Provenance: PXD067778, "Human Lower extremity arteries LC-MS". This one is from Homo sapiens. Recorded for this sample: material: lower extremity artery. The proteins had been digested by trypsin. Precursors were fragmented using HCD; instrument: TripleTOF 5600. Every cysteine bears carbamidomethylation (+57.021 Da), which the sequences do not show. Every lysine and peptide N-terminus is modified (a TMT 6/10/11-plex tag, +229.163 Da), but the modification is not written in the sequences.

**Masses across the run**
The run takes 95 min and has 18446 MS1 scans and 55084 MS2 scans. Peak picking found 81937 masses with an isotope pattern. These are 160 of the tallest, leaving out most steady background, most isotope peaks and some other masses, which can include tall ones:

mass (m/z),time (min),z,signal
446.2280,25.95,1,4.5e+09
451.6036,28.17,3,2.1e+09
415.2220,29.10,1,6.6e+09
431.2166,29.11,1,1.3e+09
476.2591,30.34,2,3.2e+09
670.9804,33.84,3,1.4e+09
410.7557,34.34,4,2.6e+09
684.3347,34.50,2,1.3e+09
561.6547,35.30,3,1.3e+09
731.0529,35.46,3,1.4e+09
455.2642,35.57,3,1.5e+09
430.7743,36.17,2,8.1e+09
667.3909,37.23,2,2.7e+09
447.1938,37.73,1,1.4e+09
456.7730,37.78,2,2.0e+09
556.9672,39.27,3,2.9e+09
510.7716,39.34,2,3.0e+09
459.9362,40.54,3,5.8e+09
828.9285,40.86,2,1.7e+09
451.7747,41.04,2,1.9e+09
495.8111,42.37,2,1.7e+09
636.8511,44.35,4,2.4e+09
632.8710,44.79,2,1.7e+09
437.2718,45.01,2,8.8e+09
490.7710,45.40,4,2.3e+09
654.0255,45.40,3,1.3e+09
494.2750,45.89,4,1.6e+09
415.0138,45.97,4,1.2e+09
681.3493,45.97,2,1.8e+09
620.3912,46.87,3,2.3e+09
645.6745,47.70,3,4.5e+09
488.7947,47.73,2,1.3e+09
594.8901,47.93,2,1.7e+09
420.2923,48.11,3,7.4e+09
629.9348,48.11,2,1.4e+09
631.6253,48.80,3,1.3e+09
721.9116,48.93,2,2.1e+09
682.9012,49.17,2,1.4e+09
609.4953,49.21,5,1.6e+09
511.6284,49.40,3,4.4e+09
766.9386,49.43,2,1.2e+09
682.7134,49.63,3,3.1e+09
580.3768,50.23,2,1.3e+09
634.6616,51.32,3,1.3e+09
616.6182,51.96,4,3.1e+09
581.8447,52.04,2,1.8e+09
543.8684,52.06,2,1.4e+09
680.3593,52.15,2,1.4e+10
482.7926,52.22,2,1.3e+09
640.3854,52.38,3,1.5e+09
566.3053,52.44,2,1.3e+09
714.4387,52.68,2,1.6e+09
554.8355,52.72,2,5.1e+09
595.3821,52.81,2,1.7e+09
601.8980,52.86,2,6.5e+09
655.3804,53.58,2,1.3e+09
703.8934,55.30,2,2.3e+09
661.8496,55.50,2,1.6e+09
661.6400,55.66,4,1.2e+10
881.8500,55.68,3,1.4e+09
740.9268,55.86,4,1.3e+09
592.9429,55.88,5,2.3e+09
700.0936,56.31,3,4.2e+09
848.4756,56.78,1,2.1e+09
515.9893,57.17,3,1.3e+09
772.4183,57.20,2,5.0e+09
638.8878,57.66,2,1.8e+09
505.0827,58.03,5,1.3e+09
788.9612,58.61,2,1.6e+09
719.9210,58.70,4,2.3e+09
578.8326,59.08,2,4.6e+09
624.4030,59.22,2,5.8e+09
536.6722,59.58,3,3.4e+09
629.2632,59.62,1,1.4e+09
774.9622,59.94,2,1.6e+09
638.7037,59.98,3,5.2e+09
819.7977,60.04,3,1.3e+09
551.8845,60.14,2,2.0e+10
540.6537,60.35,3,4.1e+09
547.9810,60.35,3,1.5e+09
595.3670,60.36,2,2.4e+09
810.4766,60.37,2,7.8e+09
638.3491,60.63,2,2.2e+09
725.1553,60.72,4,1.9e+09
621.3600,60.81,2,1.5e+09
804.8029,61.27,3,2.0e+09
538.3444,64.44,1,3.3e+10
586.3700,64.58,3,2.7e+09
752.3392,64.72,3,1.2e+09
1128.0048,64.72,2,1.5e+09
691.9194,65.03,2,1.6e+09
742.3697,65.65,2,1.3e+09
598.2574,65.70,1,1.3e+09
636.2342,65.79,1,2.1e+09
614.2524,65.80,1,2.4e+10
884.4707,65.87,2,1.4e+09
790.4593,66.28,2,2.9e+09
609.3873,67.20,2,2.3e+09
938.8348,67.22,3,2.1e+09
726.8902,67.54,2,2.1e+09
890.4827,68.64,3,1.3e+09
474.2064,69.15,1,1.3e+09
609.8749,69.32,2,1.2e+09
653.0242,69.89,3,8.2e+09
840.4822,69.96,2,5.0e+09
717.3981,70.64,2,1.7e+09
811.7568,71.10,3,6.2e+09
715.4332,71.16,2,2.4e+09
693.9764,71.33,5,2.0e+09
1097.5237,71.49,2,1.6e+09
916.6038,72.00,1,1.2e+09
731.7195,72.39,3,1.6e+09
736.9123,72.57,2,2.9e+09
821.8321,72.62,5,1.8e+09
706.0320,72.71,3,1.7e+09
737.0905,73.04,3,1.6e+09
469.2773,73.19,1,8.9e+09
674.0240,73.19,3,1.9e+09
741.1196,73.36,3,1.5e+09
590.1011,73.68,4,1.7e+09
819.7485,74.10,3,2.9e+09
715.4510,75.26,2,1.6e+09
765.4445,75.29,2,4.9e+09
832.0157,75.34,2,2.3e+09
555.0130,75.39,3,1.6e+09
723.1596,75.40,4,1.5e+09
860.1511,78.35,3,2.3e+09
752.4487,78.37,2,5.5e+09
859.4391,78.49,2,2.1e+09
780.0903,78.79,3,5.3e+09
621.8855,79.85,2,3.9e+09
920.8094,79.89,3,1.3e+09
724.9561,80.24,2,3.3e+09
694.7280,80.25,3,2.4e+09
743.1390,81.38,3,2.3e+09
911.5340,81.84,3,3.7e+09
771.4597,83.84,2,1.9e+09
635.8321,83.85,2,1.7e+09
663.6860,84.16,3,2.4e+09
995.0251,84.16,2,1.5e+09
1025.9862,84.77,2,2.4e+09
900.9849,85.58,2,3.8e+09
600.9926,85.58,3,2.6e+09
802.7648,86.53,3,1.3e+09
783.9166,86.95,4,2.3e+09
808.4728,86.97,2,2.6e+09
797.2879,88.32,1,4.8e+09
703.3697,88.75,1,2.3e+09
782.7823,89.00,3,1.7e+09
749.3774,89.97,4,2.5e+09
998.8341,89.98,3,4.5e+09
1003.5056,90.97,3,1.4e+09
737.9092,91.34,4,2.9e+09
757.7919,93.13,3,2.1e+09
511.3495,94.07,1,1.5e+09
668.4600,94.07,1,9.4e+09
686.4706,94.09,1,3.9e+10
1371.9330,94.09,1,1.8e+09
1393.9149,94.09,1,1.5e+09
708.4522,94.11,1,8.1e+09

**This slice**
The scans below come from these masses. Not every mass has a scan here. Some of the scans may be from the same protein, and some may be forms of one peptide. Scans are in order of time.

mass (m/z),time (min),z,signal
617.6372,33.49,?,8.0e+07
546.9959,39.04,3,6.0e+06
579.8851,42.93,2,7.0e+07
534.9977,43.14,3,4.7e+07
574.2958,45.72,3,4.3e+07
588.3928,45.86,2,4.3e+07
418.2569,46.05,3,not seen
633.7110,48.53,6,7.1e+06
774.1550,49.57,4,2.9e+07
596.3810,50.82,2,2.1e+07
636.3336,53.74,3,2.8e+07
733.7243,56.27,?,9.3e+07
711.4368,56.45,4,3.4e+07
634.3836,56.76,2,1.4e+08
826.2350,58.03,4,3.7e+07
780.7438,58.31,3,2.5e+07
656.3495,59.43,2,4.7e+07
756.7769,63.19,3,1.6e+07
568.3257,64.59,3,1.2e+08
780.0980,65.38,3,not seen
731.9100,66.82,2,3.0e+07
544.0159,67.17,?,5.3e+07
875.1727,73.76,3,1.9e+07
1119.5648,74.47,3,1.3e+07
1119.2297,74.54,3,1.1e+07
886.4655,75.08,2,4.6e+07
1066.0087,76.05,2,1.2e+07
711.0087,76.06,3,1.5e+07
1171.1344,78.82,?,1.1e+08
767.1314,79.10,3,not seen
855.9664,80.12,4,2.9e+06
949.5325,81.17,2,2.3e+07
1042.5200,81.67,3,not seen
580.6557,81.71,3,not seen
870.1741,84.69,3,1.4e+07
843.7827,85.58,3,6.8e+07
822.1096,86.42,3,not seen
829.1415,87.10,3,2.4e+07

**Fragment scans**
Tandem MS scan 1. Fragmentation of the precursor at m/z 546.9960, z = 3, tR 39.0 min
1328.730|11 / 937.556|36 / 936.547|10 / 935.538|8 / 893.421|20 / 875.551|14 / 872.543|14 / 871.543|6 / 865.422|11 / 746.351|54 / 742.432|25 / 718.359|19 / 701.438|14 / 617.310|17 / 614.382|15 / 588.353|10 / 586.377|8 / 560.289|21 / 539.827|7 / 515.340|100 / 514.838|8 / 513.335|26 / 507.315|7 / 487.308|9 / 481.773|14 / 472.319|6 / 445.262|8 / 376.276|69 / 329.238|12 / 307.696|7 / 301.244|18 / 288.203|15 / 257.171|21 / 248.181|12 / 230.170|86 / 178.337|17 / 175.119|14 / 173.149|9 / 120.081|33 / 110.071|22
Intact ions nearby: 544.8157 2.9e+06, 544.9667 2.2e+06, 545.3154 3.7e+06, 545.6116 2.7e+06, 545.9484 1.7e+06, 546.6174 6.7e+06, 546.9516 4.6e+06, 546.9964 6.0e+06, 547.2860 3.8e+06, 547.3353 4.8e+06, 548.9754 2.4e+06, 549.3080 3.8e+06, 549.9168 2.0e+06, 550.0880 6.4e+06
Fragment assignments: 376.276 -> y1, 481.773 -> b4(2+), 230.170 -> tag ion
Candidates, best first: {"EMKDVTTK": "90%"}
Source protein: Titin (TTN, Q8WZ42)

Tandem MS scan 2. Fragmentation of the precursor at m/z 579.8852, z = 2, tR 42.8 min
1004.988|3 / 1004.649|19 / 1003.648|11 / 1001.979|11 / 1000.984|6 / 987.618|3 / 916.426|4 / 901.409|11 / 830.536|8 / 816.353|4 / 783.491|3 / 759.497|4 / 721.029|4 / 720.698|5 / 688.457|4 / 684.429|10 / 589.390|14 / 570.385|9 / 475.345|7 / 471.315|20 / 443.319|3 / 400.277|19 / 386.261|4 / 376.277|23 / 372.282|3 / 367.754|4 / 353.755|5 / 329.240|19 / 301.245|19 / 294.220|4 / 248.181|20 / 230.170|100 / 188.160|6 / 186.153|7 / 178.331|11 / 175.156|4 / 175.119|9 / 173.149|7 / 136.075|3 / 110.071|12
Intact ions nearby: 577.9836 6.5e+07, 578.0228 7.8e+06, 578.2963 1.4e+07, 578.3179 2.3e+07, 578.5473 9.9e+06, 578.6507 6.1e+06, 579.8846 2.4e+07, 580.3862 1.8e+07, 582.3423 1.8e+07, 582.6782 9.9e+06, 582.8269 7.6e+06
Fragment assignments: 376.277 -> y1, 475.345 -> y2, 589.390 -> y3, 688.457 -> y4, 759.497 -> y5, 830.536 -> y6, 329.240 -> b1, 400.277 -> b2, 471.315 -> b3, 570.385 -> b4, 684.429 -> b5, 783.491 -> b6, 301.245 -> a1, 372.282 -> a2, 443.319 -> a3, 230.170 -> tag ion
Candidates, best first: {"VAAVNVK": "99%"}
Source protein: Titin (TTN, Q8WZ42)

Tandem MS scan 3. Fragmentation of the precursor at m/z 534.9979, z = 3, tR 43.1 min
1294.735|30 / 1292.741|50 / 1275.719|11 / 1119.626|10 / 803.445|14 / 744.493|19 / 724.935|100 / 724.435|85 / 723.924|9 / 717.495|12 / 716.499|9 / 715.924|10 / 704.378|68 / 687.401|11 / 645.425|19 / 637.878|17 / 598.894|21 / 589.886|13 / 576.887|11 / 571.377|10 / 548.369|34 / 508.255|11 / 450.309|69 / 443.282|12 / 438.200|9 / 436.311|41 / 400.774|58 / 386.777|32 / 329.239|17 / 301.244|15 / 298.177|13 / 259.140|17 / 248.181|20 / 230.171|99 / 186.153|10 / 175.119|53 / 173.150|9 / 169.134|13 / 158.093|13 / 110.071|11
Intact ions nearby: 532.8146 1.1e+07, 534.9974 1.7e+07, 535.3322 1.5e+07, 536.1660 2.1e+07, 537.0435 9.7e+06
Fragment assignments: 175.119 -> y1, 508.255 -> y4, 704.378 -> y6, 803.445 -> y7, 637.878 -> y9(2+), 329.239 -> b1, 443.282 -> b2, 400.774 -> b3(2+), 450.309 -> b4(2+), 548.369 -> b6(2+), 598.894 -> b7(2+), 158.093 -> y1-NH3, 259.140 -> y2-NH3, 589.886 -> b7-H2O(2+), 301.244 -> a1, 298.177 -> PVT internal, 571.377 -> NKV internal, 230.171 -> tag ion
Candidates, best first: {"VNKVPVTMTR": "99%"}
Source protein: Titin (TTN, Q8WZ42)

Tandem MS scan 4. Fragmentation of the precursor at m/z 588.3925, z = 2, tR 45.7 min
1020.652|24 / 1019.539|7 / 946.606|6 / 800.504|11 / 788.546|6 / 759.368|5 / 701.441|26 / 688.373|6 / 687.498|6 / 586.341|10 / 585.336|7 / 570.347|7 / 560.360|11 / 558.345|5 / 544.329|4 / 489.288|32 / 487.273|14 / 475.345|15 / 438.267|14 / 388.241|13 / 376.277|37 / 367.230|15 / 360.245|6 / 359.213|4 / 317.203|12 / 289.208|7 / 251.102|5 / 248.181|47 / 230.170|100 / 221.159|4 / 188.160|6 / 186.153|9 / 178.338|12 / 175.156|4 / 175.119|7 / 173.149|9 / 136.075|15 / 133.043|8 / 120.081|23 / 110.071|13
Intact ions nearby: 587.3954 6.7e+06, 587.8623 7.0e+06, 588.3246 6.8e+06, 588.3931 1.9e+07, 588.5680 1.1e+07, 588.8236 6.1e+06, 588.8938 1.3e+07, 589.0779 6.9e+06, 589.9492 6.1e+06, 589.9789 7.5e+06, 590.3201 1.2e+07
Fragment assignments: 376.277 -> y1, 475.345 -> y2, 687.498 -> y4, 788.546 -> y5, 317.203 -> b1, 388.241 -> b2, 489.288 -> b3, 701.441 -> b5, 800.504 -> b6, 570.347 -> b4-H2O, 289.208 -> a1, 360.245 -> a2, 230.170 -> tag ion
Candidates, best first: {"SATVLVK": "95%"}
Source protein: Titin (TTN, Q8WZ42)

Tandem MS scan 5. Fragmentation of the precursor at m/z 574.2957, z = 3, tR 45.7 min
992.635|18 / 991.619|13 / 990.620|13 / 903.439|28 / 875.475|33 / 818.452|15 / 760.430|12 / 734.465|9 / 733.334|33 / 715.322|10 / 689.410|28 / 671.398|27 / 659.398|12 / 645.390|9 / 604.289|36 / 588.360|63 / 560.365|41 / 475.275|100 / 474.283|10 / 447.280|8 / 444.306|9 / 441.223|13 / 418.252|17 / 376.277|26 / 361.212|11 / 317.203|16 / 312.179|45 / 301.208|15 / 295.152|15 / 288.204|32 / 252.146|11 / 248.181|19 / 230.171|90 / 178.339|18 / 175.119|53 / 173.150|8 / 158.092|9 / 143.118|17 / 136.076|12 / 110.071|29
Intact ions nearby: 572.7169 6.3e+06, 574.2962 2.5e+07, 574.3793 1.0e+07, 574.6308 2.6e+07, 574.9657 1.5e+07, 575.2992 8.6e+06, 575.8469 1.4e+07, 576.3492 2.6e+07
Fragment assignments: 175.119 -> y1, 312.179 -> y2, 441.223 -> y3, 604.289 -> y4, 733.334 -> y5, 903.439 -> y7, 317.203 -> b1, 418.252 -> b2, 475.275 -> b3, 588.360 -> b4, 689.410 -> b5, 818.452 -> b6, 875.475 -> b7, 158.092 -> y1-NH3, 295.152 -> y2-NH3, 715.322 -> y5-H2O, 671.398 -> b5-H2O, 447.280 -> a3, 560.365 -> a4, 110.071 -> Imm-H, 136.076 -> Imm-Y, 230.171 -> tag ion
Candidates, best first: {"STGLTEGLEYEHR": "99%"}
Source protein: Titin (TTN, Q8WZ42)

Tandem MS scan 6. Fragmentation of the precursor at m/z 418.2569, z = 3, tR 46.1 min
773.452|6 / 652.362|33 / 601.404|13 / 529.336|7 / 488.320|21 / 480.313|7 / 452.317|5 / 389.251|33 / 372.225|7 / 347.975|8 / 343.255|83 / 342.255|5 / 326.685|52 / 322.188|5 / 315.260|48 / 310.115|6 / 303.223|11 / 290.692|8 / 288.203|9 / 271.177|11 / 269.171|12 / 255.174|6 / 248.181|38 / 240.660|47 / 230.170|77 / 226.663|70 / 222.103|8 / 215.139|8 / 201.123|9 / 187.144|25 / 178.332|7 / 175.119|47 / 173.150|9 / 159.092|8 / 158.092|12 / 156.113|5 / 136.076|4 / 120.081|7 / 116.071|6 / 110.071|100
Fragment assignments: 175.119 -> y1, 288.203 -> y2, 389.251 -> y3, 488.320 -> y4, 601.404 -> y5, 773.452 -> y7, 343.255 -> b1, 480.313 -> b2, 240.660 -> b2(2+), 269.171 -> b3(2+), 652.362 -> b4, 326.685 -> b4(2+), 158.092 -> y1-NH3, 271.177 -> y2-NH3, 372.225 -> y3-NH3, 315.260 -> a1, 452.317 -> a2, 187.144 -> TI-CO internal, 201.123 -> VT internal, 215.139 -> TI internal, 310.115 -> HGD internal, 110.071 -> Imm-H, 230.170 -> tag ion
Candidates, best first: {"LHGDLVTIR": "99%"}
Source protein: Titin (TTN, Q8WZ42)

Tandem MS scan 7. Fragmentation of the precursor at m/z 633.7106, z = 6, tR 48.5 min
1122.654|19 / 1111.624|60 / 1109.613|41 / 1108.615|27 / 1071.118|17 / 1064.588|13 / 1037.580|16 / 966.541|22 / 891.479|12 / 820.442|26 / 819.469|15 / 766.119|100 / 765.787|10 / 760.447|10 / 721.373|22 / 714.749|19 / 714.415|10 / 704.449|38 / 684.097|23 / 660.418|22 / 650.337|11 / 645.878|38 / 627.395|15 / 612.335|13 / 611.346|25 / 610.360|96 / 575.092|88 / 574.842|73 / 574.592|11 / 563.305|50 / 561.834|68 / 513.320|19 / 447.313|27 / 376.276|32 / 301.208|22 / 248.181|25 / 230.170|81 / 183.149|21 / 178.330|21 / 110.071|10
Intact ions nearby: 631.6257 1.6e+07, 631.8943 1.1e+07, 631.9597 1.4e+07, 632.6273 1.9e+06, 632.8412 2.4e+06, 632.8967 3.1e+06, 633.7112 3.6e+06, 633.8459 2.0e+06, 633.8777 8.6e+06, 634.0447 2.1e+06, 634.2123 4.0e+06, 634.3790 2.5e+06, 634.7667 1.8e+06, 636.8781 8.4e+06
Fragment assignments: 1122.654 -> y8, 561.834 -> y8(2+), 610.360 -> y9(2+), 645.878 -> y10(2+), 627.395 -> b12(3+), 660.418 -> b13(3+), 684.097 -> b14(3+), 766.119 -> b16(3+), 230.170 -> tag ion
Candidates, best first: {"GSGKPSRPSKPIVAMDPIAPPGKPQNPR at M+1": "70%"}
Source protein: Titin (TTN, Q8WZ42), if the peptide is right

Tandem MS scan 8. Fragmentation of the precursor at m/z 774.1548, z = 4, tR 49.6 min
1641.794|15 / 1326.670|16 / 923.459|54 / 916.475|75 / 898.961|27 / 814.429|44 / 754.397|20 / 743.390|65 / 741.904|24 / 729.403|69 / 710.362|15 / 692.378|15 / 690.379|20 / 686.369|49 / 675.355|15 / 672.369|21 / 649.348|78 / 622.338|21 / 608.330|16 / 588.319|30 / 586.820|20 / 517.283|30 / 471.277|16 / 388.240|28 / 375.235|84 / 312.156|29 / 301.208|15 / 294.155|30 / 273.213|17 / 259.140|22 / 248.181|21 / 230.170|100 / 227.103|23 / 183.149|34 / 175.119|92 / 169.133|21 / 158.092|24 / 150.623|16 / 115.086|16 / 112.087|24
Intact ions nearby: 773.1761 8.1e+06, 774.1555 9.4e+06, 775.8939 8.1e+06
Fragment assignments: 175.119 -> y1, 375.235 -> y3, 690.379 -> y6, 916.475 -> y8, 649.348 -> y12(2+), 301.208 -> b1, 388.240 -> b2, 517.283 -> b3, 588.319 -> b4, 675.355 -> b5, 586.820 -> b9(2+), 622.338 -> b10(2+), 686.369 -> b11(2+), 743.390 -> b12(2+), 898.961 -> b15(2+), 158.092 -> y1-NH3, 259.140 -> y2-NH3, 672.369 -> y6-H2O, 814.429 -> b6-NH3, 273.213 -> a1, 227.103 -> PE internal, 312.156 -> PVD internal, 112.087 -> Imm-R-NH3, 230.170 -> tag ion
Candidates, best first: {"ASEASRPIMAQNPVDAPGRPEVTDVTR": "99%"}
Source protein: Titin (TTN, Q8WZ42)

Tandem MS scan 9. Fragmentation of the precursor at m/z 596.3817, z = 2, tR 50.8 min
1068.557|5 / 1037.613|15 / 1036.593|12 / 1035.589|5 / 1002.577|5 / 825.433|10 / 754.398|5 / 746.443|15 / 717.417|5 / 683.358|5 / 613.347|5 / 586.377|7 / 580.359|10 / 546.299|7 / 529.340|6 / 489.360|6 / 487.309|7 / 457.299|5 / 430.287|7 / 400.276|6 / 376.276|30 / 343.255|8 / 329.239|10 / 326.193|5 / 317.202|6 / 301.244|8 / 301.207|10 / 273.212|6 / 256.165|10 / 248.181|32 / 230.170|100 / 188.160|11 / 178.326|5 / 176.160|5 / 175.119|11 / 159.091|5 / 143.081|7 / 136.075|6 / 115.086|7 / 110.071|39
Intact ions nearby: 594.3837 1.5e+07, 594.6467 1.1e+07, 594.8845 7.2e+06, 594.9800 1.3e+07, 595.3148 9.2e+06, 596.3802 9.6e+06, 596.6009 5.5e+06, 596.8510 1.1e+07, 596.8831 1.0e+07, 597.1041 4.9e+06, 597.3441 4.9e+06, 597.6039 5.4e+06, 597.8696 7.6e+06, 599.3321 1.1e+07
Fragment assignments: 376.276 -> y1, 301.207 -> b1, 400.276 -> b2, 487.309 -> b3, 586.377 -> b4, 717.417 -> b5, 273.212 -> a1, 230.170 -> tag ion
Candidates, best first: {"AVSVMVK": "99%"}
Source protein: Titin (TTN, Q8WZ42)

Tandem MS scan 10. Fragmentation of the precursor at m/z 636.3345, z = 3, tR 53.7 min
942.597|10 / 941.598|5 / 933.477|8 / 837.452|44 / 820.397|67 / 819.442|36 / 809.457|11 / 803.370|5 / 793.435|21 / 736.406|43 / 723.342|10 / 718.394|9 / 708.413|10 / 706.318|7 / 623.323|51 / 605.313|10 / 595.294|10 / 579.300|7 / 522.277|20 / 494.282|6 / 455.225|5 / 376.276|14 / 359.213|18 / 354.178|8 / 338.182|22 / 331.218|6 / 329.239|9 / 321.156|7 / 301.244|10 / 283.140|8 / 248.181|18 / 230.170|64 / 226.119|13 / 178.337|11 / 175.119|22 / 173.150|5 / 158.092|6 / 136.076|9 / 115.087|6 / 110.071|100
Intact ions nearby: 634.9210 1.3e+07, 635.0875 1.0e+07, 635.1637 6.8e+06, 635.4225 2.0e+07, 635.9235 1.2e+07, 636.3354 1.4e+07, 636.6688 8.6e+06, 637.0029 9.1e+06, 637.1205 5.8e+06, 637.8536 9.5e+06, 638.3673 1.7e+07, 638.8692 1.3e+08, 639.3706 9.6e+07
Fragment assignments: 175.119 -> y1, 338.182 -> y2, 723.342 -> y6, 820.397 -> y7, 933.477 -> y8, 359.213 -> b1, 522.277 -> b2, 623.323 -> b3, 736.406 -> b4, 837.452 -> b5, 158.092 -> y1-NH3, 321.156 -> y2-NH3, 706.318 -> y6-NH3, 803.370 -> y7-NH3, 605.313 -> b3-H2O, 718.394 -> b4-H2O, 819.442 -> b5-H2O, 331.218 -> a1, 494.282 -> a2, 708.413 -> a4, 809.457 -> a5, 226.119 -> PQ internal, 283.140 -> PQG internal, 354.178 -> PQGA internal, 110.071 -> Imm-H, 136.076 -> Imm-Y, 230.170 -> tag ion
Candidates, best first: {"EYTLTHLPQGAEYR": "99%"}
Source protein: Titin (TTN, Q8WZ42)

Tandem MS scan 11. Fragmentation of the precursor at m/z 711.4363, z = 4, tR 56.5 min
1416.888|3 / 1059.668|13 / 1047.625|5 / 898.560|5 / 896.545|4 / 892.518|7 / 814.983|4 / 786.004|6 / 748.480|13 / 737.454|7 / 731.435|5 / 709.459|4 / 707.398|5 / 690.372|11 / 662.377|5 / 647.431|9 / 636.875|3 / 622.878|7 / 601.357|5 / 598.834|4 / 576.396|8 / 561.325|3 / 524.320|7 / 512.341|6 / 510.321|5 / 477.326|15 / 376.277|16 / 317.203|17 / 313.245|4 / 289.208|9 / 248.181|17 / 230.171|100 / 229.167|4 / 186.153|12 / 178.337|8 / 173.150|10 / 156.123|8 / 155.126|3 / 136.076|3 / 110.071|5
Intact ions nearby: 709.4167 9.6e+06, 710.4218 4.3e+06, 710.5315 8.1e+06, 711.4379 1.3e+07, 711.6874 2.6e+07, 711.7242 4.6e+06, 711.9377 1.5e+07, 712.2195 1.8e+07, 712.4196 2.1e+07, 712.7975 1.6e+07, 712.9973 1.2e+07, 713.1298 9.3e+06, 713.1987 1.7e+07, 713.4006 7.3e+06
Fragment assignments: 376.277 -> y1, 477.326 -> y2, 576.396 -> y3, 647.431 -> y4, 748.480 -> y5, 1059.668 -> y8, 786.004 -> y11(2+), 898.560 -> y14(2+), 317.203 -> b1, 561.325 -> b3, 690.372 -> b4, 1047.625 -> b5, 524.320 -> b5(2+), 601.357 -> b7(2+), 636.875 -> b8(2+), 289.208 -> a1, 662.377 -> a4, 512.341 -> KPG internal, 731.435 -> PFEK internal, 737.454 -> PGAPGK internal, 230.171 -> tag ion
Candidates, best first: {"SPFEKPGAPGKPTITAVTK": "99%"}
Source protein: Titin (TTN, Q8WZ42)

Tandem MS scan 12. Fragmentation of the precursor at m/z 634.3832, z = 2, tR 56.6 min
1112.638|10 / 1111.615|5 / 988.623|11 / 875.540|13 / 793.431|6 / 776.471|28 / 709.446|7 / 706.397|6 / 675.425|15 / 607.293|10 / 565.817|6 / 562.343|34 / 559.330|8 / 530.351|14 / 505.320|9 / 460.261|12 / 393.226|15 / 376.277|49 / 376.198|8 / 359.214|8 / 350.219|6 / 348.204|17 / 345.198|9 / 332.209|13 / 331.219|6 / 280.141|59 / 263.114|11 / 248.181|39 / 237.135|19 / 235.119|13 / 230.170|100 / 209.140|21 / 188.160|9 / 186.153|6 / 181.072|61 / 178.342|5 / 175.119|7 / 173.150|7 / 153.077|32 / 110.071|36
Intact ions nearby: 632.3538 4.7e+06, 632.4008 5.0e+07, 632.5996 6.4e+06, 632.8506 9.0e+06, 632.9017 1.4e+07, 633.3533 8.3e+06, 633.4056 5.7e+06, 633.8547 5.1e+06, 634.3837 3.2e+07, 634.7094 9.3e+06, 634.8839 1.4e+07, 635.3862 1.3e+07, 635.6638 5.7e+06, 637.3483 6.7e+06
Fragment assignments: 376.277 -> y1, 709.446 -> y4, 359.214 -> b1, 460.261 -> b2, 559.330 -> b3, 706.397 -> b4, 793.431 -> b5, 331.219 -> a1, 230.170 -> tag ion
Candidates, best first: {"ETVFSVK": "90%"}
Source protein: Titin (TTN, Q8WZ42)

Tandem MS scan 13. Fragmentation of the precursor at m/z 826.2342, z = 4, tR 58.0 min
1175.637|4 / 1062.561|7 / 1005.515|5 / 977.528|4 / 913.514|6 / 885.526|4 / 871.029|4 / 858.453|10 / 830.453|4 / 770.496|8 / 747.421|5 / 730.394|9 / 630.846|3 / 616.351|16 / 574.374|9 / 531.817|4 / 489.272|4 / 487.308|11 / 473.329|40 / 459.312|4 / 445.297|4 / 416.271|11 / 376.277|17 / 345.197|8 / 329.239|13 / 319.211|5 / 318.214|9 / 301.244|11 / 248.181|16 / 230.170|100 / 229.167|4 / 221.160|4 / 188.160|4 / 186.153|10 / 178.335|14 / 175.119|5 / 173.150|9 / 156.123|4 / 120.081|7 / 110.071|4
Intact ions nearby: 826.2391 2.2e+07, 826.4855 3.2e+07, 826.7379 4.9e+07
Fragment assignments: 376.277 -> y1, 473.329 -> y2, 574.374 -> y3, 770.496 -> y5, 329.239 -> b1, 416.271 -> b2, 487.308 -> b3, 616.351 -> b4, 730.394 -> b5, 858.453 -> b6, 1005.515 -> b7, 1175.637 -> b9, 301.244 -> a1, 459.312 -> a3, 830.453 -> a6, 977.528 -> a7, 445.297 -> SK internal, 913.514 -> PLKSEE internal, 120.081 -> Imm-F, 230.170 -> tag ion
Candidates, best first: {"VSAENQFGISKPLKSEEPVTPK": "99%"}
Source protein: Titin (TTN, Q8WZ42)

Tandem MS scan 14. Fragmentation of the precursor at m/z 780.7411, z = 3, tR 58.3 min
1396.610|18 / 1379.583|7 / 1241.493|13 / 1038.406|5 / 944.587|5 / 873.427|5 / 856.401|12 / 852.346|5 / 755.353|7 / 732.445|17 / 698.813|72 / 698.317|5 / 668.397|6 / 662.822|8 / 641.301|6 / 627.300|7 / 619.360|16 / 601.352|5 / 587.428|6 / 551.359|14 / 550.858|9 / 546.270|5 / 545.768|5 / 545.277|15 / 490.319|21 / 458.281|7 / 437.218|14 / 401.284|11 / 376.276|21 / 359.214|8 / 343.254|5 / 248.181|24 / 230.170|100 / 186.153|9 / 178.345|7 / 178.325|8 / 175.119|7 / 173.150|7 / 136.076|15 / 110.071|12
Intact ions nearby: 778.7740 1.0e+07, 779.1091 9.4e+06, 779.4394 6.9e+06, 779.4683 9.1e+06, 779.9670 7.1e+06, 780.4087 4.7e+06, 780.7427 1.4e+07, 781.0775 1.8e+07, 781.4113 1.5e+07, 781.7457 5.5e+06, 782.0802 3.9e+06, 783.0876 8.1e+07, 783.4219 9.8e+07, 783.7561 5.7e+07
Fragment assignments: 376.276 -> y1, 490.319 -> y2, 619.360 -> y3, 732.445 -> y4, 359.214 -> b1, 545.277 -> b3, 873.427 -> b6, 437.218 -> b6(2+), 641.301 -> b10(2+), 1396.610 -> b11, 698.813 -> b11(2+), 755.353 -> b12(2+), 601.352 -> y3-H2O, 856.401 -> b6-NH3, 1379.583 -> b11-NH3, 136.076 -> Imm-Y, 230.170 -> tag ion
Candidates, best first: {"EADRGDSGTYDLVLENK": "99%"}
Source protein: Titin (TTN, Q8WZ42)

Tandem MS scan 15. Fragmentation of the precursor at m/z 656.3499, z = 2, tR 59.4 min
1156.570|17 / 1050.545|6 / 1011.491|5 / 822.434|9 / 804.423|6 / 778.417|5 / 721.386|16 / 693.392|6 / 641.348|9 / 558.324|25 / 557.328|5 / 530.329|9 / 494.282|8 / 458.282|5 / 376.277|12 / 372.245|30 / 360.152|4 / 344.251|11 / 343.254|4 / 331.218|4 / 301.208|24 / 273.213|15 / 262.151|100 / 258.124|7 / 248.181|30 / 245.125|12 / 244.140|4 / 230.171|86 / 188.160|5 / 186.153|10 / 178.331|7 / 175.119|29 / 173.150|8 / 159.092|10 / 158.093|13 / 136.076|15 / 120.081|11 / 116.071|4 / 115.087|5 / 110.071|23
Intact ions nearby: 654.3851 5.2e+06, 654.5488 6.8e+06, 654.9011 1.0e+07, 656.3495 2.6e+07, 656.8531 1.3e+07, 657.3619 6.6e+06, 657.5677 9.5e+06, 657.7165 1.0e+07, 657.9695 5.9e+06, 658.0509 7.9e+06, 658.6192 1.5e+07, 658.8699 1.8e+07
Fragment assignments: 175.119 -> y1, 262.151 -> y2, 1011.491 -> y8, 301.208 -> b1, 372.245 -> b2, 558.324 -> b3, 721.386 -> b4, 822.434 -> b5, 1050.545 -> b7, 158.093 -> y1-NH3, 244.140 -> y2-H2O, 245.125 -> y2-NH3, 360.152 -> y3-NH3, 804.423 -> b5-H2O, 273.213 -> a1, 344.251 -> a2, 530.329 -> a3, 693.392 -> a4, 258.124 -> AW internal, 136.076 -> Imm-Y, 159.092 -> Imm-W, 230.171 -> tag ion
Candidates, best first: {"AAWYTIDSR": "99%"}
Source protein: Titin (TTN, Q8WZ42)

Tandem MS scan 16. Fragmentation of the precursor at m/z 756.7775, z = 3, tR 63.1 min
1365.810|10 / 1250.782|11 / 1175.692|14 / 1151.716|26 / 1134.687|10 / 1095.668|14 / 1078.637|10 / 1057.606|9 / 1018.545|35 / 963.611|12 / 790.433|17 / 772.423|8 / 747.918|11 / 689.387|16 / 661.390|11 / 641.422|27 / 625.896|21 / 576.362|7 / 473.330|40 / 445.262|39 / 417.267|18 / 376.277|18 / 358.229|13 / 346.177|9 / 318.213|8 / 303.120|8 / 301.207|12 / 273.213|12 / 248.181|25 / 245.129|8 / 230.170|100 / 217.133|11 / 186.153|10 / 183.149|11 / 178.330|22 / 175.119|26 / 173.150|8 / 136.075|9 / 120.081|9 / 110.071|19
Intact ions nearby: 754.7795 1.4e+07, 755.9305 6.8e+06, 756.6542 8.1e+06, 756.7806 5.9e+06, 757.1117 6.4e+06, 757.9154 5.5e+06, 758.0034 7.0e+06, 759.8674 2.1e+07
Fragment assignments: 376.277 -> y1, 473.330 -> y2, 641.422 -> y4, 1151.716 -> y9, 576.362 -> y9(2+), 1250.782 -> y10, 625.896 -> y10(2+), 1365.810 -> y11, 301.207 -> b1, 358.229 -> b2, 445.262 -> b3, 689.387 -> b5, 790.433 -> b6, 1018.545 -> b8, 1134.687 -> y9-NH3, 772.423 -> b6-H2O, 273.213 -> a1, 417.267 -> a3, 661.390 -> a5, 217.133 -> PF-CO internal, 245.129 -> PF internal, 346.177 -> PFT internal, 120.081 -> Imm-F, 230.170 -> tag ion
Candidates, best first: {"AGSPFTIDVPISGRPAPK": "99%"}
Source protein: Titin (TTN, Q8WZ42)

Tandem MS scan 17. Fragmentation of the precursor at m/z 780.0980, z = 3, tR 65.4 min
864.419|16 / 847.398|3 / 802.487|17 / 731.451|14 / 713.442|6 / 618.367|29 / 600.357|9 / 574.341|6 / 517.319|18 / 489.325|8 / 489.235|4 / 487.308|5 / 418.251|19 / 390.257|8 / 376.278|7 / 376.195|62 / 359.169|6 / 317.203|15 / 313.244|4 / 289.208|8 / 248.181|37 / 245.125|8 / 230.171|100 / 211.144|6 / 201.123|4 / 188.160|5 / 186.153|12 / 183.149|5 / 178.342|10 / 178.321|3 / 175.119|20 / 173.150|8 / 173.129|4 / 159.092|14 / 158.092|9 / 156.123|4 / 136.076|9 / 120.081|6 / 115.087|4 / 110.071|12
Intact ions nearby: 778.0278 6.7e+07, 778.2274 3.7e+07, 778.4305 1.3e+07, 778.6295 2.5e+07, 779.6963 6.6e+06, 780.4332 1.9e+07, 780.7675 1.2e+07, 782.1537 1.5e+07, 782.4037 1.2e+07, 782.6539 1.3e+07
Fragment assignments: 175.119 -> y1, 376.195 -> y4, 864.419 -> y8, 317.203 -> b1, 418.251 -> b2, 517.319 -> b3, 618.367 -> b4, 731.451 -> b5, 802.487 -> b6, 158.092 -> y1-NH3, 245.125 -> y2-NH3, 359.169 -> y4-NH3, 847.398 -> y8-NH3, 600.357 -> b4-H2O, 713.442 -> b5-H2O, 289.208 -> a1, 390.257 -> a2, 489.325 -> a3, 173.129 -> TV-CO internal, 183.149 -> PL-CO internal, 201.123 -> TV internal, 211.144 -> PL internal, 487.308 -> EK internal, 489.235 -> PLYD internal, 136.076 -> Imm-Y, 159.092 -> Imm-W, 230.171 -> tag ion
Candidates, best first: {"STVTLAWEKPLYDGGSR": "99%"}
Source protein: Titin (TTN, Q8WZ42)

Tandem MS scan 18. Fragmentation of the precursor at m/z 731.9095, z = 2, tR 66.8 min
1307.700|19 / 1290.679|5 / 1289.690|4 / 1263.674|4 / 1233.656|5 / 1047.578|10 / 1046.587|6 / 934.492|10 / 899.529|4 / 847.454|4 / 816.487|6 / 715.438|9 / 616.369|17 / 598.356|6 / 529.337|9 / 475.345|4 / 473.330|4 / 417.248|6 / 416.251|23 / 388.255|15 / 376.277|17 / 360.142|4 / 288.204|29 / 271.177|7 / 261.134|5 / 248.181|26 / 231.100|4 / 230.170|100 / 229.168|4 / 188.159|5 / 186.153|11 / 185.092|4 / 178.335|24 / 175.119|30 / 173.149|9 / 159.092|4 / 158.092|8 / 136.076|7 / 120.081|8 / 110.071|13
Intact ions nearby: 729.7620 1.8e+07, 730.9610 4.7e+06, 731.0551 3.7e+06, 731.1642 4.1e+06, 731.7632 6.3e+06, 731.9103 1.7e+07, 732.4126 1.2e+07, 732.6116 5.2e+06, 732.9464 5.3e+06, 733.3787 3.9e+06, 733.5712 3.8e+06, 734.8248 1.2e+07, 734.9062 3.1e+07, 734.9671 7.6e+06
Fragment assignments: 175.119 -> y1, 288.204 -> y2, 417.248 -> y3, 847.454 -> y7, 934.492 -> y8, 1047.578 -> y9, 416.251 -> b1, 529.337 -> b2, 616.369 -> b3, 715.438 -> b4, 816.487 -> b5, 1046.587 -> b7, 158.092 -> y1-NH3, 271.177 -> y2-NH3, 598.356 -> b3-H2O, 899.529 -> b6-H2O, 388.255 -> a1, 231.100 -> TE internal, 360.142 -> TEE internal, 159.092 -> Imm-W, 230.170 -> tag ion
Candidates, best first: {"WISVTTEEIR": "99%"}
Source protein: Titin (TTN, Q8WZ42)

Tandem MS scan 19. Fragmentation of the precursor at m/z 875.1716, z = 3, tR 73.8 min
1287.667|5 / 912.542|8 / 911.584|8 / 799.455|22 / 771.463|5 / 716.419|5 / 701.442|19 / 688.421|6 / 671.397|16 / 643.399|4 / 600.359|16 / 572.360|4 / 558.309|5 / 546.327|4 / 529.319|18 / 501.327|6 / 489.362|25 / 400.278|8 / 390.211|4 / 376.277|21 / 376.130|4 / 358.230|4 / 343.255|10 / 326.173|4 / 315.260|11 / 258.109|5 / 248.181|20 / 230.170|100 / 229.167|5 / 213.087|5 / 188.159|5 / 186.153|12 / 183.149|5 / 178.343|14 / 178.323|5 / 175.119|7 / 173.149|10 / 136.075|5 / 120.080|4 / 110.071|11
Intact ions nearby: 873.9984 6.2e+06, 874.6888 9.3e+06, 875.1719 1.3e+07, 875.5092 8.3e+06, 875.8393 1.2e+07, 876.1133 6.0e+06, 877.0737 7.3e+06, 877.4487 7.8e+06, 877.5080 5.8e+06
Fragment assignments: 376.277 -> y1, 489.362 -> y2, 701.442 -> y4, 911.584 -> y6, 343.255 -> b1, 400.278 -> b2, 529.319 -> b3, 600.359 -> b4, 671.397 -> b5, 799.455 -> b6, 912.542 -> b7, 1287.667 -> b10, 315.260 -> a1, 501.327 -> a3, 572.360 -> a4, 643.399 -> a5, 771.463 -> a6, 213.087 -> PD internal, 258.109 -> GEA internal, 326.173 -> LPD internal, 376.130 -> SCQ internal, 230.170 -> tag ion
Candidates, best first: {"LGEAAQLSCQIVGRPLPDIK": "99%"}
Source protein: Titin (TTN, Q8WZ42)

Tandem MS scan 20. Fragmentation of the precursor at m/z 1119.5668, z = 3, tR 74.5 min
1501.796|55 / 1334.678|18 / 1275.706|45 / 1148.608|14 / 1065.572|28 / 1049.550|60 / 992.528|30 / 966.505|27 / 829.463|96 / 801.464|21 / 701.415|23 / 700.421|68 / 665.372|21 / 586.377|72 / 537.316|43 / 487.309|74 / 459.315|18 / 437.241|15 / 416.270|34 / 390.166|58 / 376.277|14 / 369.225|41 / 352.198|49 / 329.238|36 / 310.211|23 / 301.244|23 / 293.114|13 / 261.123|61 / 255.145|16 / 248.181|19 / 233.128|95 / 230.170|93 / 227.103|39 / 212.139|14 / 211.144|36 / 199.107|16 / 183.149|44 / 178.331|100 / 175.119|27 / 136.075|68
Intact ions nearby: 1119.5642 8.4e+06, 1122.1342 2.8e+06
Fragment assignments: 175.119 -> y1, 369.225 -> y3, 537.316 -> y5, 665.372 -> y6, 966.505 -> y9, 1065.572 -> y10, 1275.706 -> y12, 1501.796 -> y14, 329.238 -> b1, 416.270 -> b2, 487.309 -> b3, 586.377 -> b4, 700.421 -> b5, 829.463 -> b6, 992.528 -> b7, 1049.550 -> b8, 1148.608 -> b9, 1334.678 -> b11, 255.145 -> y2-NH3, 352.198 -> y3-NH3, 301.244 -> a1, 459.315 -> a3, 801.464 -> a6, 183.149 -> PI-CO internal, 199.107 -> EP-CO internal, 211.144 -> PI internal, 227.103 -> EP internal, 233.128 -> PY-CO internal, 261.123 -> PY internal, 293.114 -> EY internal, 310.211 -> PIV internal, 390.166 -> EPY internal, 437.241 -> PEPI internal, 136.075 -> Imm-Y, 230.170 -> tag ion
Candidates, best first: {"VSAVNEYGVGEPYEMPEPIVATEQPAPPR at M+1": "99%"}
Source protein: Titin (TTN, Q8WZ42)

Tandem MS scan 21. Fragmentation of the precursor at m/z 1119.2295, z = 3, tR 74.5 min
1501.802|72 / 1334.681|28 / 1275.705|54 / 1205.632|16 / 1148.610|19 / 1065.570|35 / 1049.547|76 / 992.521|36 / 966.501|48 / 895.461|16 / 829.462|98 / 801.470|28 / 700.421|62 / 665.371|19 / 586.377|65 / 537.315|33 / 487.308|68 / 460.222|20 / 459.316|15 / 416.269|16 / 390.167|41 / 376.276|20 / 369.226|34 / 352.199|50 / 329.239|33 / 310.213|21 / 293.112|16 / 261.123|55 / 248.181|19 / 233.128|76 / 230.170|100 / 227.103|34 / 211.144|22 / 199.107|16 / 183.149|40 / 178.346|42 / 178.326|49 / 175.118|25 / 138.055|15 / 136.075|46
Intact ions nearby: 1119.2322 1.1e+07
Fragment assignments: 175.118 -> y1, 369.226 -> y3, 537.315 -> y5, 665.371 -> y6, 895.461 -> y8, 966.501 -> y9, 1065.570 -> y10, 1275.705 -> y12, 1501.802 -> y14, 329.239 -> b1, 416.269 -> b2, 487.308 -> b3, 586.377 -> b4, 700.421 -> b5, 829.462 -> b6, 992.521 -> b7, 1049.547 -> b8, 1148.610 -> b9, 1205.632 -> b10, 1334.681 -> b11, 352.199 -> y3-NH3, 459.316 -> a3, 801.470 -> a6, 183.149 -> PI-CO internal, 199.107 -> EP-CO internal, 211.144 -> PI internal, 227.103 -> EP internal, 233.128 -> PY-CO internal, 261.123 -> PY internal, 293.112 -> EY internal, 310.213 -> PIV internal, 390.167 -> EPY internal, 136.075 -> Imm-Y, 230.170 -> tag ion
Candidates, best first: {"VSAVNEYGVGEPYEMPEPIVATEQPAPPR": "99%"}
Source protein: Titin (TTN, Q8WZ42)

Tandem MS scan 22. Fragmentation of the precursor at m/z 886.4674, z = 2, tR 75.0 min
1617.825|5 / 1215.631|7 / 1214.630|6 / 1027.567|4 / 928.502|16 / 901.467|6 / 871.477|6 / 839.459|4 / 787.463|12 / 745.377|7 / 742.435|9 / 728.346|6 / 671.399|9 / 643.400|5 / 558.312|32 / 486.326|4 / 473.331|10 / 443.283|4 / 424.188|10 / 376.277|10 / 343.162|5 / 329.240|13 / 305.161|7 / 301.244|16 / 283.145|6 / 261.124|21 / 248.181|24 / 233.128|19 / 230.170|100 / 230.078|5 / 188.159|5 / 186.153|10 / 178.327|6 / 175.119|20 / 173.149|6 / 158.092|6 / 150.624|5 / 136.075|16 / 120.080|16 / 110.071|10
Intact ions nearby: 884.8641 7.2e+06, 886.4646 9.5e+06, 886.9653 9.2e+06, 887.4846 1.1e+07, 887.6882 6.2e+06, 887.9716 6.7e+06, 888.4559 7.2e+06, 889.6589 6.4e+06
Fragment assignments: 175.119 -> y1, 745.377 -> y5, 901.467 -> y7, 1214.630 -> y10, 329.240 -> b1, 443.283 -> b2, 558.312 -> b3, 671.399 -> b4, 742.435 -> b5, 871.477 -> b6, 928.502 -> b7, 1027.567 -> b8, 158.092 -> y1-NH3, 305.161 -> y2-NH3, 728.346 -> y5-NH3, 301.244 -> a1, 643.400 -> a4, 230.078 -> ND internal, 233.128 -> PY-CO internal, 261.124 -> PY internal, 343.162 -> NDL internal, 424.188 -> PYY internal, 120.080 -> Imm-F, 136.075 -> Imm-Y, 230.170 -> tag ion, 1215.631 -> y10 13C
Candidates, best first: {"VNDLAEGVPYYFR": "99%"}
Source protein: Titin (TTN, Q8WZ42)

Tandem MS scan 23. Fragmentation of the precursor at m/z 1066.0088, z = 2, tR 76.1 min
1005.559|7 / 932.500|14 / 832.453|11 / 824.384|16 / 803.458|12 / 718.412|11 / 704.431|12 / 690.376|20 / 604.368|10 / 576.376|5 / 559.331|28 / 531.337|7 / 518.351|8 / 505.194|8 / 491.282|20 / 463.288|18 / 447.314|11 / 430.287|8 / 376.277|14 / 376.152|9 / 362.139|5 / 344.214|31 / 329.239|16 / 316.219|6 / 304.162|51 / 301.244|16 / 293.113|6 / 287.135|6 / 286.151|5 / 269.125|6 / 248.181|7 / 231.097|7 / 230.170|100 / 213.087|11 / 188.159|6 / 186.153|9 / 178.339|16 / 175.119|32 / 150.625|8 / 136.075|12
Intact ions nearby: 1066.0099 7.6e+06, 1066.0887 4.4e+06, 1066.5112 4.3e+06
Fragment assignments: 175.119 -> y1, 304.162 -> y2, 824.384 -> y6, 329.239 -> b1, 430.287 -> b2, 559.331 -> b3, 690.376 -> b4, 803.458 -> b5, 932.500 -> b6, 286.151 -> y2-H2O, 287.135 -> y2-NH3, 301.244 -> a1, 531.337 -> a3, 362.139 -> TEM internal, 376.152 -> YPD internal, 505.194 -> EYPD internal, 136.075 -> Imm-Y, 230.170 -> tag ion
Candidates, best first: {"VTEMLEYPDYELDER": "99%"}
Source protein: Titin (TTN, Q8WZ42)

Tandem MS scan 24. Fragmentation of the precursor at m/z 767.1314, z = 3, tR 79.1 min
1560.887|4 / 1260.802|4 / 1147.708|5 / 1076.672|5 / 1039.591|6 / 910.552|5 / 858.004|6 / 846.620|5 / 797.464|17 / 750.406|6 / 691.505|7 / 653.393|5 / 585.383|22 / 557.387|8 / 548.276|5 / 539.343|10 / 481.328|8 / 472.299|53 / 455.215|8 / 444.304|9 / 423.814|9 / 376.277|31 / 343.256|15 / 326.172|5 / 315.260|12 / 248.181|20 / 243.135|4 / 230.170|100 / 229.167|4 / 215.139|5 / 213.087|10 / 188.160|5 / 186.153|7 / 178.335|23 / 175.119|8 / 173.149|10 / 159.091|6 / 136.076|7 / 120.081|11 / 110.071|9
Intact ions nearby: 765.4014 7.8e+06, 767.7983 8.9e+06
Fragment assignments: 376.277 -> y1, 846.620 -> y3, 423.814 -> y3(2+), 481.328 -> y4(2+), 1076.672 -> y5, 1147.708 -> y6, 1260.802 -> y7, 858.004 -> y11(2+), 343.256 -> b1, 472.299 -> b2, 585.383 -> b3, 797.464 -> b5, 910.552 -> b6, 1039.591 -> b7, 315.260 -> a1, 444.304 -> a2, 557.387 -> a3, 213.087 -> PD internal, 215.139 -> EI-CO internal, 243.135 -> EI internal, 326.172 -> IPD internal, 455.215 -> EIPD internal, 230.170 -> tag ion
Candidates, best first: {"IEIPDLELADDLKK": "99%"}
Source protein: Titin (TTN, Q8WZ42)

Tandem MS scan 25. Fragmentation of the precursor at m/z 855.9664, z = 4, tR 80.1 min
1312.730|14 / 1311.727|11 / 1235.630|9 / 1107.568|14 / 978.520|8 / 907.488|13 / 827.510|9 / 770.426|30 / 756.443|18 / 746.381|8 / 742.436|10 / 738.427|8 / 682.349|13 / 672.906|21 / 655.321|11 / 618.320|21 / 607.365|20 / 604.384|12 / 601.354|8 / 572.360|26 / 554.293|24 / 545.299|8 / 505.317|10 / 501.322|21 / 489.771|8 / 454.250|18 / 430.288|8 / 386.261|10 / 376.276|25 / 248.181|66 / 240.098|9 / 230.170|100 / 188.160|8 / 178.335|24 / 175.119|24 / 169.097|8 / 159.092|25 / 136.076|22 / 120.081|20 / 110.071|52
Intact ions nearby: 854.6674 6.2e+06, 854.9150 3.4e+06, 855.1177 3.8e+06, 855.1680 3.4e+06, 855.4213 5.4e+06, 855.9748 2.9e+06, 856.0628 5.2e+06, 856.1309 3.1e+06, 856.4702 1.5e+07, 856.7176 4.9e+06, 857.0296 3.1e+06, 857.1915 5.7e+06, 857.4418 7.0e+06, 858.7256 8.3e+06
Fragment assignments: 376.276 -> y1, 505.317 -> y2, 604.384 -> y3, 601.354 -> b4, 672.906 -> b8(2+), 136.076 -> Imm-Y, 159.092 -> Imm-W, 230.170 -> tag ion
Candidates, best first: {"NSAVISWKPPADDGGSWITNYVVEK": "60%"}
Source protein: Titin (TTN, Q8WZ42), if the peptide is right

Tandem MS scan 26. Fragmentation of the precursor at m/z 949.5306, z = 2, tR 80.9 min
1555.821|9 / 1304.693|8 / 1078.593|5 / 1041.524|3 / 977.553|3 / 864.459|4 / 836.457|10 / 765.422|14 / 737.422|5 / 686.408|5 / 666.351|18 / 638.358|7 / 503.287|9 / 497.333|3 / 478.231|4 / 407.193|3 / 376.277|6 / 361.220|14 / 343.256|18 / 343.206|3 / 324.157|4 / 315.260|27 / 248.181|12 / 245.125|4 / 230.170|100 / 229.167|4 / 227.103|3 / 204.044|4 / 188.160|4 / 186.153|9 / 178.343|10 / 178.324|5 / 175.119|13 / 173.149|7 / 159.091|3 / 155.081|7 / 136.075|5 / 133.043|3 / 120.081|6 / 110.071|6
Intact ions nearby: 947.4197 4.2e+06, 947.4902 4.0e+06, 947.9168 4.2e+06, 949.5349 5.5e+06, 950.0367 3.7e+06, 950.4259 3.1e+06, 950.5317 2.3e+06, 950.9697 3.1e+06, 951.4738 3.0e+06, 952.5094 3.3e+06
Fragment assignments: 175.119 -> y1, 361.220 -> y3, 864.459 -> y7, 977.553 -> y8, 1078.593 -> y9, 1304.693 -> y11, 1555.821 -> y14, 343.256 -> b1, 497.333 -> b3, 245.125 -> y2-NH3, 343.206 -> y3-H2O, 315.260 -> a1, 324.157 -> PPE internal, 478.231 -> PGPPE internal, 666.351 -> PPETLQ internal, 120.081 -> Imm-F, 230.170 -> tag ion
Candidates, best first: {"IPGPPETLQIFDVSR": "99%"}
Source protein: Titin (TTN, Q8WZ42)

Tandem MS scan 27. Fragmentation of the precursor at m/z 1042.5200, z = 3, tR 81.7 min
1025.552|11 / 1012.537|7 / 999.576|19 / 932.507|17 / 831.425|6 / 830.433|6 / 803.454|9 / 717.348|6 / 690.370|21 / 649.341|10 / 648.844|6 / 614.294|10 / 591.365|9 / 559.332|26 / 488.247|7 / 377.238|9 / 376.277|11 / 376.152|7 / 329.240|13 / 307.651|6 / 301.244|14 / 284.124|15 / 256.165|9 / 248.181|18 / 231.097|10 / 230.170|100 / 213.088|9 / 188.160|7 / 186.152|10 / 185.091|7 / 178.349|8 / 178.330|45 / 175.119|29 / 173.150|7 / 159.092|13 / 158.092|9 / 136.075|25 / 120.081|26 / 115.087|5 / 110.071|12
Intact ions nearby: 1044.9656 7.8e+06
Fragment assignments: 175.119 -> y1, 591.365 -> y5, 648.844 -> y10(2+), 329.240 -> b1, 559.332 -> b3, 690.370 -> b4, 803.454 -> b5, 932.507 -> b6, 158.092 -> y1-NH3, 831.425 -> y7-NH3, 301.244 -> a1, 376.152 -> YPD internal, 120.081 -> Imm-F, 136.075 -> Imm-Y, 230.170 -> tag ion, 649.341 -> y10(2+) 13C
Candidates, best first: {"VTEMLEYPDYELDERYQEGIFVR at M+2": "90%"}
Source protein: Titin (TTN, Q8WZ42)

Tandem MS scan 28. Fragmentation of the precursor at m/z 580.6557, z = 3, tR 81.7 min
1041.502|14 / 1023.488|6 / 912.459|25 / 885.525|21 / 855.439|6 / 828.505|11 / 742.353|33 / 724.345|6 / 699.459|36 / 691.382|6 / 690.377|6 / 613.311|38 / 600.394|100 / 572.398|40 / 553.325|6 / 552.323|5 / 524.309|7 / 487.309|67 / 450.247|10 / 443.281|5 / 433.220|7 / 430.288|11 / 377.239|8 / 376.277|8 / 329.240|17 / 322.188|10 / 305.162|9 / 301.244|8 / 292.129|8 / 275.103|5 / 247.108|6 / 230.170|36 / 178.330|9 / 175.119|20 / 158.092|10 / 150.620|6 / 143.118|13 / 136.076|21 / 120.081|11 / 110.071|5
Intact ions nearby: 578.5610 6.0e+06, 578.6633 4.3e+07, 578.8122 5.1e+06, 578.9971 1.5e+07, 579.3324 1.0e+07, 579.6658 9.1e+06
Fragment assignments: 175.119 -> y1, 322.188 -> y2, 450.247 -> y3, 613.311 -> y4, 742.353 -> y5, 855.439 -> y6, 912.459 -> y7, 1041.502 -> y8, 329.240 -> b1, 430.288 -> b2, 487.309 -> b3, 600.394 -> b4, 699.459 -> b5, 828.505 -> b6, 885.525 -> b7, 158.092 -> y1-NH3, 305.162 -> y2-NH3, 433.220 -> y3-NH3, 724.345 -> y5-H2O, 1023.488 -> y8-H2O, 301.244 -> a1, 572.398 -> a4, 292.129 -> YQ internal, 120.081 -> Imm-F, 136.076 -> Imm-Y, 230.170 -> tag ion
Candidates, best first: {"VTGLVEGLEYQFR": "99%"}
Source protein: Titin (TTN, Q8WZ42)

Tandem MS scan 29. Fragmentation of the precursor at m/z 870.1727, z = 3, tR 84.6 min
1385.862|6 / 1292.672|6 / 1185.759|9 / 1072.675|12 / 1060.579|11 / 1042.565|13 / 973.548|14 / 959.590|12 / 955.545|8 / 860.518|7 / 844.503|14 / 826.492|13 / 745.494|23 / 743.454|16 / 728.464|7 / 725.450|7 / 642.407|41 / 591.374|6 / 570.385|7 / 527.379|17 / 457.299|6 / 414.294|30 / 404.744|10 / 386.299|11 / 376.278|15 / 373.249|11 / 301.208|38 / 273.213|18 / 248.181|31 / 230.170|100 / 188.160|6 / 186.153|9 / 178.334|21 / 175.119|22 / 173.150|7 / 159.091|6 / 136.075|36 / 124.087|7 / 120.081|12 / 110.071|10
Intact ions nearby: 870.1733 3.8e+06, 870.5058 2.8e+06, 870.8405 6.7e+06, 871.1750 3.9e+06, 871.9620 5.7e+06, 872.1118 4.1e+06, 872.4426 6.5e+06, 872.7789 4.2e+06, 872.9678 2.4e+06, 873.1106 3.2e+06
Fragment assignments: 175.119 -> y1, 745.494 -> y4, 373.249 -> y4(2+), 860.518 -> y5, 959.590 -> y6, 1072.675 -> y7, 1185.759 -> y8, 301.208 -> b1, 414.294 -> b2, 527.379 -> b3, 642.407 -> b4, 743.454 -> b5, 844.503 -> b6, 973.548 -> b7, 1060.579 -> b8, 728.464 -> y4-NH3, 725.450 -> b5-H2O, 826.492 -> b6-H2O, 955.545 -> b7-H2O, 1042.565 -> b8-H2O, 1292.672 -> b10-H2O, 273.213 -> a1, 386.299 -> a2, 136.075 -> Imm-Y, 230.170 -> tag ion
Candidates, best first: {"AIIDTTESYSLLIVDKVNR": "99%"}
Source protein: Titin (TTN, Q8WZ42)

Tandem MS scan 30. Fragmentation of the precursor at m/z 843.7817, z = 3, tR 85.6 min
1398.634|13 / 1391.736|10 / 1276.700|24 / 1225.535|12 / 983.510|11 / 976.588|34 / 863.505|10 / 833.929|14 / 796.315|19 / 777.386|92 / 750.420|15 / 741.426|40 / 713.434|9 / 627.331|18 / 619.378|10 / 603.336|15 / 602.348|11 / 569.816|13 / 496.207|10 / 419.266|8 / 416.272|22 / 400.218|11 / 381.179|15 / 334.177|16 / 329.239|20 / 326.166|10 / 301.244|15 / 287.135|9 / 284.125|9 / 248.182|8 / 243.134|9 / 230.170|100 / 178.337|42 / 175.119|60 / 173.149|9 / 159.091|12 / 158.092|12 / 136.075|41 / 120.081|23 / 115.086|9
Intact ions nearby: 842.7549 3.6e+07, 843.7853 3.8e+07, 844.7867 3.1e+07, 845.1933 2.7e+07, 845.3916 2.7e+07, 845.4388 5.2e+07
Fragment assignments: 175.119 -> y1, 750.420 -> y6, 863.505 -> y7, 976.588 -> y8, 1276.700 -> y12, 1391.736 -> y13, 329.239 -> b1, 416.272 -> b2, 602.348 -> b3, 569.816 -> b8(2+), 627.331 -> b9(2+), 777.386 -> b13(2+), 833.929 -> b14(2+), 158.092 -> y1-NH3, 287.135 -> y2-NH3, 400.218 -> y3-NH3, 741.426 -> b4-NH3, 301.244 -> a1, 243.134 -> LE internal, 284.125 -> PAD internal, 334.177 -> LGY internal, 381.179 -> PPAD internal, 496.207 -> PPADD internal, 136.075 -> Imm-Y, 159.091 -> Imm-W, 230.170 -> tag ion
Candidates, best first: {"VSWRPPADDGGADILGYILER": "90%"}
Source protein: Titin (TTN, Q8WZ42)

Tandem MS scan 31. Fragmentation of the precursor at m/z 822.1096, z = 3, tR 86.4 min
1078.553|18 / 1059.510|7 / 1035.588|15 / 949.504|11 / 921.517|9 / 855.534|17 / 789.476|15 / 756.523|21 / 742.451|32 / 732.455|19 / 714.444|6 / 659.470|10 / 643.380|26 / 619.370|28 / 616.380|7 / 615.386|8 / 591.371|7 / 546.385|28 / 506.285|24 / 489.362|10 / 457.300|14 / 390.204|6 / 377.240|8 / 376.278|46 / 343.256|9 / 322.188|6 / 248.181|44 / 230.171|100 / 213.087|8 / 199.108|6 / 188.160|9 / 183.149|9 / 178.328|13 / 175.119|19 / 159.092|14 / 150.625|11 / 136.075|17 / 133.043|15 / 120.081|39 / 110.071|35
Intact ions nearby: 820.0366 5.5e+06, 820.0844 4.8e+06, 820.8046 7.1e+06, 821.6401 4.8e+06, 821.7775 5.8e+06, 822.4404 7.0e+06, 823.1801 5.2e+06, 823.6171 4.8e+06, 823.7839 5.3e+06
Fragment assignments: 175.119 -> y1, 1035.588 -> y9, 343.256 -> b1, 457.300 -> b2, 643.380 -> b3, 742.451 -> b4, 855.534 -> b5, 921.517 -> y8-NH3, 615.386 -> a3, 133.043 -> Imm-C(cam), 136.075 -> Imm-Y, 159.092 -> Imm-W, 230.171 -> tag ion
Candidates, best first: {"LNWVIVEGECPTLSYVVTR": "90%"}
Source protein: Titin (TTN, Q8WZ42)
Probably mixed in: FELLGCELNGCANPLGLK (3+), giving 376.278 -> y1, 489.362 -> y2, 506.285 -> b2, 546.385 -> y3, 619.370 -> b3, 659.470 -> y4, 732.455 -> b4, 756.523 -> y5, 789.476 -> b5, 949.504 -> b6, 1078.553 -> b7

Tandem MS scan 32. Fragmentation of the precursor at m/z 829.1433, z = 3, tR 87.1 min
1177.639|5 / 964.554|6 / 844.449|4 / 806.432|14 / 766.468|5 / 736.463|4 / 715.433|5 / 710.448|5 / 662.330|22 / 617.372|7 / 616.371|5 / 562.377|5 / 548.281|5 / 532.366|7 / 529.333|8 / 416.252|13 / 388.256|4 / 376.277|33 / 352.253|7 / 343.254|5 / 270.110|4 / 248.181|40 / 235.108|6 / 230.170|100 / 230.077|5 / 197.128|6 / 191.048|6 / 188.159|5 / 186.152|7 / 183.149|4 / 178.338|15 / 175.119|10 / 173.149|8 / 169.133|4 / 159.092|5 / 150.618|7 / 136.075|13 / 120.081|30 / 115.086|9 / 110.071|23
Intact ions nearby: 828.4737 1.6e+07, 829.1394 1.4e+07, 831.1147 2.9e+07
Fragment assignments: 376.277 -> y1, 562.377 -> y3, 416.252 -> b1, 529.333 -> b2, 616.371 -> b3, 715.433 -> b4, 388.256 -> a1, 120.081 -> Imm-F, 159.092 -> Imm-W, 230.170 -> tag ion, 617.372 -> b3 13C
Candidates, best first: {"WISVTTEEIRETVFSVK at M+3": "75%"}
Source protein: Titin (TTN, Q8WZ42), if the peptide is right

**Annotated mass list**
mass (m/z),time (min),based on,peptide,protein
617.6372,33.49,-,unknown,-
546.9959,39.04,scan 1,EMKDVTTK,TTN
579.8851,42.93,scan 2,VAAVNVK,TTN
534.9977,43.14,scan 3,VNKVPVTMTR,TTN
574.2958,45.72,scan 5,STGLTEGLEYEHR,TTN
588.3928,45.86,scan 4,SATVLVK,TTN
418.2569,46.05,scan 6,LHGDLVTIR,TTN
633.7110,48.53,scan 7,GSGKPSRPSKPIVAMDPIAPPGKPQNPR at M+1 (uncertain),"TTN, if the peptide is right"
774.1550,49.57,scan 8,ASEASRPIMAQNPVDAPGRPEVTDVTR,TTN
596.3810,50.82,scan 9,AVSVMVK,TTN
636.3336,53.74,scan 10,EYTLTHLPQGAEYR,TTN
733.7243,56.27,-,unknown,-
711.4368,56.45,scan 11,SPFEKPGAPGKPTITAVTK,TTN
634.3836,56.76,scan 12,ETVFSVK,TTN
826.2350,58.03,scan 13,VSAENQFGISKPLKSEEPVTPK,TTN
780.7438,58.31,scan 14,EADRGDSGTYDLVLENK,TTN
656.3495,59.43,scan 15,AAWYTIDSR,TTN
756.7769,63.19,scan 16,AGSPFTIDVPISGRPAPK,TTN
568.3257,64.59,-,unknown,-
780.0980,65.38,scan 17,STVTLAWEKPLYDGGSR,TTN
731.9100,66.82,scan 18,WISVTTEEIR,TTN
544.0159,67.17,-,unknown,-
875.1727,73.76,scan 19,LGEAAQLSCQIVGRPLPDIK,TTN
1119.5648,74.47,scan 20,VSAVNEYGVGEPYEMPEPIVATEQPAPPR at M+1,TTN
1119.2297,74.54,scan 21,VSAVNEYGVGEPYEMPEPIVATEQPAPPR,TTN
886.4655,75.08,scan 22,VNDLAEGVPYYFR,TTN
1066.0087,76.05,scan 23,VTEMLEYPDYELDER,TTN
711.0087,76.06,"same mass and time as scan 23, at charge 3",VTEMLEYPDYELDER,TTN
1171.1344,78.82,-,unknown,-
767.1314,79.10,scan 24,IEIPDLELADDLKK,TTN
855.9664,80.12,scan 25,NSAVISWKPPADDGGSWITNYVVEK (uncertain),"TTN, if the peptide is right"
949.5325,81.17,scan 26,IPGPPETLQIFDVSR,TTN
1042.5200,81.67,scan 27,VTEMLEYPDYELDERYQEGIFVR at M+2,TTN
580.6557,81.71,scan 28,VTGLVEGLEYQFR,TTN
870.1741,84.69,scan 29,AIIDTTESYSLLIVDKVNR,TTN
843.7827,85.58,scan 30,VSWRPPADDGGADILGYILER,TTN
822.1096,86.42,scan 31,LNWVIVEGECPTLSYVVTR,TTN
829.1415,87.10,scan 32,WISVTTEEIRETVFSVK at M+3 (uncertain),"TTN, if the peptide is right"

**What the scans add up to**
- Scans 1, 2, 3, 4, 5, 6, 8, 9, 10, 11, 12, 13, 14, 15, 16, 17, 18, 19, 20, 21, 22, 23, 24, 26, 27, 28, 29, 30 and 31: 28 peptides of Titin (TTN, Q8WZ42). These scans cover residues 29436-29477, 29588-29605, 29829-29841, 29853-29879, 29979-29987, 30057-30063, 30112-30130, 30344-30350, 30368-30381, 30418-30436, 30454-30460, 30576-30592, 30858-30872, 30908-30917, 30920-30932, 31018-31031, 31054-31076, 31123-31139, 31174-31194, 31200-31208, 31229-31250, 31465-31492, 31747-31765 and 31798-31814 of its 34350 residues. Scans 7, 25 and 32 may belong here too.